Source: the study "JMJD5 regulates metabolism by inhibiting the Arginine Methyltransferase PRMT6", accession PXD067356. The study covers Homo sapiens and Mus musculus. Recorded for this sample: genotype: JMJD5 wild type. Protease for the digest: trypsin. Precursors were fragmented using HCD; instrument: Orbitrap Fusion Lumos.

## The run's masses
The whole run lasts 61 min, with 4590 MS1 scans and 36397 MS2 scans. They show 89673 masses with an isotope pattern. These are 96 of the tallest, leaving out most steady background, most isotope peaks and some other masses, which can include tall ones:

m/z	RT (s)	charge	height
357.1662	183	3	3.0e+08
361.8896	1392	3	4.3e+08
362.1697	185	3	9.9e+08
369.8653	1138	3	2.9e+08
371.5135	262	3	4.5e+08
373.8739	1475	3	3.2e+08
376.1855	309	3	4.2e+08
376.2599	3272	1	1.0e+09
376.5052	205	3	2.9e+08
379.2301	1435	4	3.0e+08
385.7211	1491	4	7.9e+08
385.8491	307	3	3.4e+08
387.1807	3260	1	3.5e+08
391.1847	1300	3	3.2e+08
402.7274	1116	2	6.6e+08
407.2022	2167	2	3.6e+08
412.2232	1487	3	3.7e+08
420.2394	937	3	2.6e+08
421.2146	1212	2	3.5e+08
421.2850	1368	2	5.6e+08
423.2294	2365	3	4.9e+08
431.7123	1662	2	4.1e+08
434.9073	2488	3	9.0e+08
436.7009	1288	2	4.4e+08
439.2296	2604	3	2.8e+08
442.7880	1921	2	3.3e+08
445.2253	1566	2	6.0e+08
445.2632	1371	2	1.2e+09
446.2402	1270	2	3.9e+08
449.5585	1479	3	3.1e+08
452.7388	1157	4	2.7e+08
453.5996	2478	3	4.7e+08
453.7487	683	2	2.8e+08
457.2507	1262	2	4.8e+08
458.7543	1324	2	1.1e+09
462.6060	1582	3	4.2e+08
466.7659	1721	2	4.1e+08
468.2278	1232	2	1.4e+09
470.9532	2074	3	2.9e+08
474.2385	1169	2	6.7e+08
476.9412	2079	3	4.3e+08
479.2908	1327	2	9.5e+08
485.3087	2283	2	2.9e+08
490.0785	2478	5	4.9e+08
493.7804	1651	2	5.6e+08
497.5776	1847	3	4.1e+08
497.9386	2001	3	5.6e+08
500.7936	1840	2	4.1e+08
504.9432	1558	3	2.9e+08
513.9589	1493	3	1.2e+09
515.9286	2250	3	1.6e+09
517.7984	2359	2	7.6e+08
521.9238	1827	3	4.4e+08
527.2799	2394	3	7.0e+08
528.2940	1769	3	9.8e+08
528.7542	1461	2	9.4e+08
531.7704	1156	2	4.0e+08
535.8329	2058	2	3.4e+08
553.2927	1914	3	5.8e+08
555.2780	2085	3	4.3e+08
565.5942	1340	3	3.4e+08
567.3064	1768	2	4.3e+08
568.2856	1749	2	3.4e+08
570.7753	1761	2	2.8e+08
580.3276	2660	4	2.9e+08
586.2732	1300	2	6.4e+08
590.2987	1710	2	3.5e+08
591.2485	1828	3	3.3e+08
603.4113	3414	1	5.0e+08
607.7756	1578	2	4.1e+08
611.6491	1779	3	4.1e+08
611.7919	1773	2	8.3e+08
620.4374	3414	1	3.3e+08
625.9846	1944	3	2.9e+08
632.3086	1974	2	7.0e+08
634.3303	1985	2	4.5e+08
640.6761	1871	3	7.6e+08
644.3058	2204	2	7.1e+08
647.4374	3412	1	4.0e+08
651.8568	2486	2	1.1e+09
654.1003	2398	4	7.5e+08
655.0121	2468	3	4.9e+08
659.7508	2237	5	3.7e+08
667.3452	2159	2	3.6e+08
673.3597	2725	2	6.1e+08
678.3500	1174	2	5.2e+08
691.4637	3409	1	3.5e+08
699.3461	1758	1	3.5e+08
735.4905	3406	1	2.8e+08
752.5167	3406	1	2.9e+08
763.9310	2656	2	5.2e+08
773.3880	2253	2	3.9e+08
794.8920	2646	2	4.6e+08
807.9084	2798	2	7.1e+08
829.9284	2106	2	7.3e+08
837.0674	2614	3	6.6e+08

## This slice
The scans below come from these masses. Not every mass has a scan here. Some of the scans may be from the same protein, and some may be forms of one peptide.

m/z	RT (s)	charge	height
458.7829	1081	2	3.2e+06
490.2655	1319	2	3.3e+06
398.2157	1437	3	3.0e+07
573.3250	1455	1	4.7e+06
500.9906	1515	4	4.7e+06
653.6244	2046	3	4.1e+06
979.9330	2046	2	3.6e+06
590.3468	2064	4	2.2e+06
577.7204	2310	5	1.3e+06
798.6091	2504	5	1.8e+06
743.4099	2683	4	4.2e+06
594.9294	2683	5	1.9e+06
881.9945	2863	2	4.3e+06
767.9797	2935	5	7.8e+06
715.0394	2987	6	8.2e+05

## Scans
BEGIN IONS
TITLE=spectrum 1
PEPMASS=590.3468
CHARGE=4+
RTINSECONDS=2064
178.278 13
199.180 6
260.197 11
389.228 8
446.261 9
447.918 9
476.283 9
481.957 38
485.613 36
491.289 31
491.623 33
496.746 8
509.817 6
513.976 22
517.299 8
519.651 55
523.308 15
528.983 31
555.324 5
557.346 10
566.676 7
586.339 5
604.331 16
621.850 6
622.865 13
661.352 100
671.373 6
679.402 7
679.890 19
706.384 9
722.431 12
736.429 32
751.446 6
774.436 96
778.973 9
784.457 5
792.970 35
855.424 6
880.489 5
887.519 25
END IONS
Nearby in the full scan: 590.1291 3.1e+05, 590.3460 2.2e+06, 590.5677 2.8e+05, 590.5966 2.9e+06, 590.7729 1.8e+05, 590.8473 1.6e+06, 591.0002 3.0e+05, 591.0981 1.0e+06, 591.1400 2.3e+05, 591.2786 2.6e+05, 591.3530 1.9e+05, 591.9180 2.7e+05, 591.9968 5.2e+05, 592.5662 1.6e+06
Explained peaks:
- 260.197: y2 +LK
- 446.261: y4 +GE
- 517.299: y5 +A
- 604.331: y6 +S
- 661.352: y7 +G
- 774.436: y8 +L
- 887.519: y9 +L
- 389.228: b6 2+
- 509.817: b8 2+ +IK
- 622.865: b10 2+ +PE
- 679.890: b11 2+ +N
- 736.429: b12 2+ +L
- 491.289: b12 3+
- 792.970: b13 2+ +L
- 528.983: b13 3+
- 566.676: b14 3+ +L
- 671.373: b11-NH3 2+
- 784.457: b13-NH3 2+
- 491.623: b12 3+ isotope
Assignment: RVIHRDIKPENLLLGSAGELK
Confidence: confident
Also possible: n/a
Source protein: Aurora kinase A (AURKA, O14965)

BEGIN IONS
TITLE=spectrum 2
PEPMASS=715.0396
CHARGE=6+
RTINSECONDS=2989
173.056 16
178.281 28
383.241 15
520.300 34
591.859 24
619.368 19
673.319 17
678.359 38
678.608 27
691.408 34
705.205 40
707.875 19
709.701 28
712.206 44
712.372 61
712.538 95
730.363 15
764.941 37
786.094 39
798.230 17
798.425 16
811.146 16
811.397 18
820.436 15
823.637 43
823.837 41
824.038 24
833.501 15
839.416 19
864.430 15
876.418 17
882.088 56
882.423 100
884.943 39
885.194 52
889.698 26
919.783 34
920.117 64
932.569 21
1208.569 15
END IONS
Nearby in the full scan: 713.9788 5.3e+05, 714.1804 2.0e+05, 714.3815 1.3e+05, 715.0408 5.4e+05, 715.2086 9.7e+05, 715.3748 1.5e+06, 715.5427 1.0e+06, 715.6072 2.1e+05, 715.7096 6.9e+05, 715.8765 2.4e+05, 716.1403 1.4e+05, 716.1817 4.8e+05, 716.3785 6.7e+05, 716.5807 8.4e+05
Explained peaks:
- 383.241: y3 +HVK
- 520.300: y4 +H
- 619.368: y5 +V
- 833.501: y7 +TI
- 932.569: y8 +V
- 591.859: y10 2+ +HI
- 691.408: y12 2+ +AQ
- 764.941: y13 2+ +F
- 173.056: b1 +(+43.01)-E
- 1208.569: b9
- 673.319: b10 2+ +H
- 882.088: b22 3+
- 919.783: b23 3+ +L
- 712.206: precursor-NH3 6+
- 712.372: precursor-NH3 6+ isotope
- 712.538: precursor-NH3 6+ 2nd isotope
- 882.423: b22 3+ isotope
- 920.117: b23 3+ isotope
Assignment: (+43.01)-EQEFRSIFQHIQSAQSQRSPSELFAQHIVTIVHHVK
Confidence: possible
Also possible: n/a
Source protein: Thyroid hormone receptor-associated protein 3 (THRAP3, Q9Y2W1), if the peptide is right

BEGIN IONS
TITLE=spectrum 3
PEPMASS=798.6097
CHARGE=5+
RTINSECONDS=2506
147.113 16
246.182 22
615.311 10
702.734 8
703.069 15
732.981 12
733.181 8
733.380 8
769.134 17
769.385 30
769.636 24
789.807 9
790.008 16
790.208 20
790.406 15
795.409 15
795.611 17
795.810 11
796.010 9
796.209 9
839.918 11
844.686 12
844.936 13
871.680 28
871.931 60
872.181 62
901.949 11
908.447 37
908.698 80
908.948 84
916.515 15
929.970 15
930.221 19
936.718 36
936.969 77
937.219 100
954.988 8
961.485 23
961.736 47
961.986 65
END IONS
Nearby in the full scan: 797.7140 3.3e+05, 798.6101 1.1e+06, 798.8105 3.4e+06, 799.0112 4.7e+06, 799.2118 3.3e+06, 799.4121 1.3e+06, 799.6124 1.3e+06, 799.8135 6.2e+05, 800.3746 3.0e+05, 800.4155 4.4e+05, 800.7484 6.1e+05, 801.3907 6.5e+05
Explained peaks:
- 147.113: y1 +K
- 246.182: y2 +V
- 916.515: y8
- 615.311: b5
- 839.918: b14 2+
Assignment: TLDREERAQYTLMAQAVDRDTNRPLEPPSEFIVK
Confidence: possible
Also possible: n/a
Source protein: Cadherin-11 (CDH11, P55287), if the peptide is right

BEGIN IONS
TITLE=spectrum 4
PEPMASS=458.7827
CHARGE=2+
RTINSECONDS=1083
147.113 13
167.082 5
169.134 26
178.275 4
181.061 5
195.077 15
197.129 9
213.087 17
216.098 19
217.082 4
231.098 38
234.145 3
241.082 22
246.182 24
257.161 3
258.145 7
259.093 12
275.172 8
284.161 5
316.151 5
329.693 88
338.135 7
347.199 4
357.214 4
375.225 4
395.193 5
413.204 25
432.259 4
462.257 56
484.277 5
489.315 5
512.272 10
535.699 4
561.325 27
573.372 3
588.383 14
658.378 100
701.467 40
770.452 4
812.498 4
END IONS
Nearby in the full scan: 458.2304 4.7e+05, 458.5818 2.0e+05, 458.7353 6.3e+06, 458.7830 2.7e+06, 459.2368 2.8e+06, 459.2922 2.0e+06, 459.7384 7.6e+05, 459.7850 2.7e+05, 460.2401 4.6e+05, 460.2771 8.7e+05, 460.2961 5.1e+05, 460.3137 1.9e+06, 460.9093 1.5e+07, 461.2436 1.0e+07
Explained peaks:
- 147.113: y1 +K
- 234.145: y2 +S
- 489.315: y4 +RV
- 588.383: y5 +V
- 701.467: y6 +L
- 216.098: b2 +SQ
- 770.452: b7
- 812.498: y7-NH3
Assignment: SQLVRVSK
Confidence: confident
Also possible: n/a
Source protein: Nuclear pore complex protein Nup85 (NUP85, Q9BW27)
Likely also present: EEPVSEVK (2+), giving y2 246.182, b2 259.093, y3 375.225, y4 462.257, y5 561.325, y6 658.378

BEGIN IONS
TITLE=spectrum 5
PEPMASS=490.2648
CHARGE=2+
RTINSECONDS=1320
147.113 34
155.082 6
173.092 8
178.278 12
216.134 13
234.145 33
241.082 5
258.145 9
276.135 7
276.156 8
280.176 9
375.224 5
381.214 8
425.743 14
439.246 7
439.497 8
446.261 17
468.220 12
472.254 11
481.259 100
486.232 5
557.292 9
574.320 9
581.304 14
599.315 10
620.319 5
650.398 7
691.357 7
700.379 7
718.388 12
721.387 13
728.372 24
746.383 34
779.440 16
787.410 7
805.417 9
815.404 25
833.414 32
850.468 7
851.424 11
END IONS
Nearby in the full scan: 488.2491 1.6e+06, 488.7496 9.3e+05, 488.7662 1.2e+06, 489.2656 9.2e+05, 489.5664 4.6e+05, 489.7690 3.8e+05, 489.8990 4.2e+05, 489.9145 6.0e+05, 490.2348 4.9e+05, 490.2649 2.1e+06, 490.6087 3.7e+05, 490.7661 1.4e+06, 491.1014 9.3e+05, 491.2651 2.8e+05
Explained peaks:
- 147.113: y1 +K
- 234.145: y2 +S
- 381.214: y3 +F
- 650.398: y5 +RL
- 779.440: y6 +E
- 425.743: y7 2+ +A
- 486.232: b4
- 599.315: b5 +L
- 746.383: b6 +F
- 833.414: b7 +S
- 216.134: y2-H2O
- 468.220: b4-H2O
- 581.304: b5-H2O
- 728.372: b6-H2O
- 815.404: b7-H2O
- 173.092: a2
- 718.388: a6
- 805.417: a7
- 481.259: precursor-H2O 2+
Assignment: EAERLFSK
Confidence: confident
Also possible: n/a
Source protein: Chromatin modification-related protein MEAF6 (MEAF6, Q9HAF1)

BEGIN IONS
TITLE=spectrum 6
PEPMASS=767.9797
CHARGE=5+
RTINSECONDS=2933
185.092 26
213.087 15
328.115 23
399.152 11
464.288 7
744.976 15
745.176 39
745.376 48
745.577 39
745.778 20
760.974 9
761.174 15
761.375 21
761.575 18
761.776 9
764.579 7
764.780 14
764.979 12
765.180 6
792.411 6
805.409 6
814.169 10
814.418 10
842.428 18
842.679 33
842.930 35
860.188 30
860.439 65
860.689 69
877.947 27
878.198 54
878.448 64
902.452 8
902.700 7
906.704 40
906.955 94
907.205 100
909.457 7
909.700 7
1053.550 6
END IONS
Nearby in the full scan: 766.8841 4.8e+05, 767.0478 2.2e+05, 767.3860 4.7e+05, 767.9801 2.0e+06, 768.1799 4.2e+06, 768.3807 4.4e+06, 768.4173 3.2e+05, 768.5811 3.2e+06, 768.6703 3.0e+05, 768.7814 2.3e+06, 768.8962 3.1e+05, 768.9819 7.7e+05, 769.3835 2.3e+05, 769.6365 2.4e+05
Explained peaks:
- 464.288: y4
- 805.409: y7 +PED
- 792.411: y13 2+
- 744.976: y32 5+
- 213.087: b2 +DP
- 328.115: b3 +D
- 399.152: b4 +A
- 185.092: a2
- 764.579: precursor-NH3 5+
- 745.176: y32 5+ isotope
- 745.376: y32 5+ 2nd isotope
- 745.577: y32 5+ 3rd isotope
- 764.780: precursor-NH3 5+ isotope
- 764.979: precursor-NH3 5+ 2nd isotope
- 765.180: precursor-NH3 5+ 3rd isotope
Assignment: DPDAANSPIRYSIDRHTDLDRFFTINPEDGFIK
Confidence: possible
Also possible: n/a
Source protein: Cadherin-11 (CDH11, P55287), if the peptide is right

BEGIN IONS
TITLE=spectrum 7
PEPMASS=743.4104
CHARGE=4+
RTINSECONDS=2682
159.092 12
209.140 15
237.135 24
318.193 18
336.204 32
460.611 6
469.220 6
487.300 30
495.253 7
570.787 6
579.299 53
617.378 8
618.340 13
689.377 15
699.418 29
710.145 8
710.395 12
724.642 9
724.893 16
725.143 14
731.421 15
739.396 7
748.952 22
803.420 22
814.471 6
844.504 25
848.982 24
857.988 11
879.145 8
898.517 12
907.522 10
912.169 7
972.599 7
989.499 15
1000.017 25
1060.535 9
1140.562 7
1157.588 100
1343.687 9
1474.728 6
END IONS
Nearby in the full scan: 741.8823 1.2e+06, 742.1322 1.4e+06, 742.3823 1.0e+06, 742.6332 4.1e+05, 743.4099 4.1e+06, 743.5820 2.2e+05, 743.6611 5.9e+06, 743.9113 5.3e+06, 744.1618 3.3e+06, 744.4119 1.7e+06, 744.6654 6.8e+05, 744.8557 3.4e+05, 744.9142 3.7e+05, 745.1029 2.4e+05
Explained peaks:
- 487.300: y4
- 618.340: y5 +M
- 689.377: y6 +A
- 803.420: y7 +N
- 989.499: y8 +W
- 495.253: y8 2+
- 1060.535: y9 +A
- 1157.588: y10 +P
- 579.299: y10 2+
- 1343.687: y12 +SV
- 1474.728: y13 +M
- 1000.017: y18 2+
- 879.145: y24 3+
- 912.169: y25 3+ +V
- 237.135: b2 +HV
- 336.204: b3 +V
- 617.378: b6 +PLA
- 731.421: b7 +N
- 844.504: b8 +L
- 972.599: b9 +K
- 699.418: b13 2+
- 748.952: b14 2+ +V
- 814.471: b15 2+ +M
- 857.988: b16 2+ +S
- 907.522: b17 2+ +V
- 1140.562: y10-NH3
- 570.787: y10-NH3 2+
- 318.193: b3-H2O
- 848.982: b16-H2O 2+
- 898.517: b17-H2O 2+
- 209.140: a2
- 469.220: int(PAWN)
- 159.092: immonium W
Assignment: HVVPLANLKPVTQVMSVPAWNAMPSRK
Confidence: confident
Also possible: n/a
Source protein: UDP-N-acetylglucosamine transferase subunit ALG13 (ALG13, Q9NP73)

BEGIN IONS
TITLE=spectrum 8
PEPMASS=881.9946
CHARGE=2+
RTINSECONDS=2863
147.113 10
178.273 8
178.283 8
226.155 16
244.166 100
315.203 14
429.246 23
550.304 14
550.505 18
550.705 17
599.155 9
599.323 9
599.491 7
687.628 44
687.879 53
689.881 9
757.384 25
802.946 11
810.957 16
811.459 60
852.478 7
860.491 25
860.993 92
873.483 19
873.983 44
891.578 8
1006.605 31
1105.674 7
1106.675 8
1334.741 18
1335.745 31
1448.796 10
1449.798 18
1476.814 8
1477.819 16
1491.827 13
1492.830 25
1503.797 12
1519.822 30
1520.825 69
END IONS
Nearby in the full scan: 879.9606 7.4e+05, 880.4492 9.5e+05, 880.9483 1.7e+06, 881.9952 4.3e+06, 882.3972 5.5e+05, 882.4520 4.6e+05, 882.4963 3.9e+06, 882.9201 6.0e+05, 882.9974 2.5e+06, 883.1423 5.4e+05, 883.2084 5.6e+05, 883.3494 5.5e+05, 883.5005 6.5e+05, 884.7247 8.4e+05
Explained peaks:
- 147.113: y1 +K
- 244.166: y2 +P
- 315.203: y3 +A
- 429.246: y4 +N
- 757.384: y7 +VND
- 810.957: y15 2+
- 891.578: b8
- 1006.605: b9 +D
- 1105.674: b10 +V
- 1334.741: b12 +ND
- 1448.796: b13 +N
- 1519.822: b14 +A
- 226.155: y2-H2O
- 1335.745: y12-H2O
- 1491.827: a14
- 873.483: precursor-NH3 2+
- 1106.675: b10 isotope
Assignment: (+43.01)-VPVAIRVLDVNDNAPK
Confidence: probable
Also possible: n/a
Source protein: Cadherin-11 (CDH11, P55287)

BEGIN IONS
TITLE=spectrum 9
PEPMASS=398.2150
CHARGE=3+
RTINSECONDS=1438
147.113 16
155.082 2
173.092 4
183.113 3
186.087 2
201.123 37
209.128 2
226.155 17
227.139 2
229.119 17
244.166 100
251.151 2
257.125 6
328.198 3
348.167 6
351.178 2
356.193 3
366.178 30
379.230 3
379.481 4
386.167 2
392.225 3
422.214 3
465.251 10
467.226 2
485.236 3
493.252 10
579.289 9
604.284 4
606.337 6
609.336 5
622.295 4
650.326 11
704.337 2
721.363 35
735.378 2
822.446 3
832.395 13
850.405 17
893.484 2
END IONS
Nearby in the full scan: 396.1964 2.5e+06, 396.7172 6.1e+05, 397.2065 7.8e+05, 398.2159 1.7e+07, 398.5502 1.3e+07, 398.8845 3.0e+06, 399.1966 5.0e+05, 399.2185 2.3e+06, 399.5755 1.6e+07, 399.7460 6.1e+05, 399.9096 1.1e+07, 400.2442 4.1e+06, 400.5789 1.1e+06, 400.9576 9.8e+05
Explained peaks:
- 147.113: y1 +K
- 244.166: y2 +P
- 609.336: y5 +HID
- 822.446: y7 +NV
- 893.484: y8 +A
- 229.119: b2 +VE
- 485.236: b5 +AAN
- 721.363: b7 +VH
- 226.155: y2-H2O
- 227.139: y2-NH3
- 467.226: b5-H2O
- 704.337: b7-NH3
- 201.123: a2
- 186.087: int(AN)
- 251.151: int(HI)
- 257.125: int(AAN)
- 351.178: int(NVH)
- 356.193: int(AANV)
- 366.178: int(HID)
- 386.167: int(EAAN)
- 422.214: int(ANVH)
Assignment: VEAANVHIDPK
Confidence: confident
Also possible: n/a
Source protein: Cadherin-11 (CDH11, P55287)

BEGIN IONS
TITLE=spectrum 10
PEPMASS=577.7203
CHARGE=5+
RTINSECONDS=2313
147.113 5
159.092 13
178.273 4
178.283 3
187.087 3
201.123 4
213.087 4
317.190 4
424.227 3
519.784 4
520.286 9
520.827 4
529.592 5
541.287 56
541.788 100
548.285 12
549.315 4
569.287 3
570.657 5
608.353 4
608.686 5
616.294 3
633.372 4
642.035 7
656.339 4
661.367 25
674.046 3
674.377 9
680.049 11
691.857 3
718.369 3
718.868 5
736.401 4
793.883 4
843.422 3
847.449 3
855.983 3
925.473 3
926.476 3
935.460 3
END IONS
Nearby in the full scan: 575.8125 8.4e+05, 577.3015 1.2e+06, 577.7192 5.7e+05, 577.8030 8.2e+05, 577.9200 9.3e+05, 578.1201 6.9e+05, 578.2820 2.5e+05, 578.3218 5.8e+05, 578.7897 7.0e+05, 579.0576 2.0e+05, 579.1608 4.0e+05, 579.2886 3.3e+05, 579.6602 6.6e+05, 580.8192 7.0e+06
Explained peaks:
- 147.113: y1 +K
- 549.315: y10 2+
- 570.657: y16 3+
- 608.353: y17 3+ +L
- 642.035: y18 3+ +T
- 680.049: y19 3+ +N
- 548.285: b4
- 661.367: b5 +I
- 847.449: b6 +W
- 424.227: b6 2+
- 520.286: a4
- 633.372: a5
- 159.092: immonium W
- 608.686: y17 3+ isotope
Assignment: LRDYIWNTLNSGRVVPGYGHAVLRK
Confidence: probable
Also possible: n/a
Source protein: Citrate synthase, mitochondrial (CS, O75390)

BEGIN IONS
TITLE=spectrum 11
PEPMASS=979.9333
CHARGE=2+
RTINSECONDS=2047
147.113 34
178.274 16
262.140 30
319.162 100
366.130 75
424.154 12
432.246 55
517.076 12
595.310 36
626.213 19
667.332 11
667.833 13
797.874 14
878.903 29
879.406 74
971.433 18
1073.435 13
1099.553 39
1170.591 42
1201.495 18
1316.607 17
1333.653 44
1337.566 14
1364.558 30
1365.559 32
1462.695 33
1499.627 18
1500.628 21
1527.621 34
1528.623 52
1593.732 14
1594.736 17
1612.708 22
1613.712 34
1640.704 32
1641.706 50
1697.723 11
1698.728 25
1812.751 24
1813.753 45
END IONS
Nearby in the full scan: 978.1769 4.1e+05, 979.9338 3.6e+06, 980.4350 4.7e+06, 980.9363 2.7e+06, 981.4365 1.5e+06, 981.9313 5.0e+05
Explained peaks:
- 147.113: y1 +K
- 262.140: y2 +D
- 319.162: y3 +G
- 432.246: y4 +L
- 595.310: y5 +Y
- 1099.553: y9
- 1170.591: y10 +A
- 1333.653: y11 +Y
- 667.332: y11 2+
- 1462.695: y12 +E
- 1593.732: y13 +M
- 878.903: y14 2+ +Y
- 366.130: b3 +SDY
- 626.213: b5 +ME
- 1073.435: b9
- 1201.495: b10 +Q
- 1364.558: b11 +Y
- 1527.621: b12 +Y
- 1640.704: b13 +L
- 1697.723: b14 +G
- 1812.751: b15 +D
- 1499.627: a12
- 1612.708: a13
- 424.154: int(YME)
- 667.833: y11 2+ isotope
- 1365.559: b11 isotope
- 1500.628: a12 isotope
- 1528.623: b12 isotope
- 1594.736: y13 isotope
- 1613.712: a13 isotope
- 1641.706: b13 isotope
- 1813.753: b15 isotope
Assignment: SDYMEYAGRQYYLGDK
Confidence: confident
Also possible: n/a
Source protein: UDP-N-acetylglucosamine transferase subunit ALG13 (ALG13, Q9NP73)

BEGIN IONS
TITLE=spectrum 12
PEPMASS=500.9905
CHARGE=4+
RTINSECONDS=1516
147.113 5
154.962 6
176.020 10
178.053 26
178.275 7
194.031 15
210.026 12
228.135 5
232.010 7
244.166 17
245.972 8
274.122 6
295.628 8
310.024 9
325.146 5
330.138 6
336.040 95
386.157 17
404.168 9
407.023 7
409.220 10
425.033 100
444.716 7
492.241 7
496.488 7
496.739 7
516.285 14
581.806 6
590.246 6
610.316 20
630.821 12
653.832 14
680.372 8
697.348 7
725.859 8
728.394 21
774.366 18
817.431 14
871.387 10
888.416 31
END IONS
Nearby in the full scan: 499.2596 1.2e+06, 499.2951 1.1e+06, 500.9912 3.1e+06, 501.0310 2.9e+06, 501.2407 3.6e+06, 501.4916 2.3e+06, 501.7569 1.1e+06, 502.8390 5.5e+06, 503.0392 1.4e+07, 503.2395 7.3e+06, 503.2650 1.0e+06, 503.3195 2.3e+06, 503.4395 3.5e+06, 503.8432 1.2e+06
Explained peaks:
- 147.113: y1 +K
- 680.372: y5
- 817.431: y6 +H
- 409.220: y6 2+
- 516.285: y8 2+ +TL
- 581.806: y9 2+ +M
- 610.316: y10 2+ +G
- 653.832: y11 2+ +S
- 697.348: y12 2+ +S
- 725.859: y13 2+ +G
- 404.168: b3 +EHH
- 386.157: b3-H2O
- 590.246: b5-H2O
- 295.628: b5-H2O 2+
- 496.488: precursor-H2O 4+
- 496.739: precursor-NH3 4+
Assignment: EHHFGSSGMTLHERFTK
Confidence: confident
Also possible: n/a
Source protein: Thyroid hormone receptor-associated protein 3 (THRAP3, Q9Y2W1)

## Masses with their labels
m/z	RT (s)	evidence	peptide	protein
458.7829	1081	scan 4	SQLVRVSK	NUP85
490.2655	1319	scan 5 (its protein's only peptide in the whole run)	EAERLFSK	MEAF6 (rests on one peptide)
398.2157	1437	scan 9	VEAANVHIDPK	CDH11
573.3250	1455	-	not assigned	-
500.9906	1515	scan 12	EHHFGSSGMTLHERFTK	THRAP3
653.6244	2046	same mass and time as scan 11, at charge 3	SDYMEYAGRQYYLGDK	ALG13
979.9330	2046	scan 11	SDYMEYAGRQYYLGDK	ALG13
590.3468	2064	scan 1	RVIHRDIKPENLLLGSAGELK	AURKA
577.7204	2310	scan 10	LRDYIWNTLNSGRVVPGYGHAVLRK	CS
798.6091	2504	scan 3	TLDREERAQYTLMAQAVDRDTNRPLEPPSEFIVK (uncertain)	CDH11, if the peptide is right
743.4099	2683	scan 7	HVVPLANLKPVTQVMSVPAWNAMPSRK	ALG13
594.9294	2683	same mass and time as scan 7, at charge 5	HVVPLANLKPVTQVMSVPAWNAMPSRK	ALG13
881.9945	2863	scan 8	(+43.01)-VPVAIRVLDVNDNAPK	CDH11
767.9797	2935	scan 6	DPDAANSPIRYSIDRHTDLDRFFTINPEDGFIK (uncertain)	CDH11, if the peptide is right
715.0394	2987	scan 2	(+43.01)-EQEFRSIFQHIQSAQSQRSPSELFAQHIVTIVHHVK (only a guess)	THRAP3, if the peptide is right

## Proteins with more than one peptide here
- Scans 7 and 11: 2 peptides of UDP-N-acetylglucosamine transferase subunit ALG13 (ALG13, Q9NP73). These scans cover residues 483-498 and 535-561 of its 1137 residues.
- Scans 8 and 9: 2 peptides of Cadherin-11 (CDH11, P55287). These scans cover residues 347-357 and 472-487 of its 796 residues. Scans 3 and 6 may belong here too.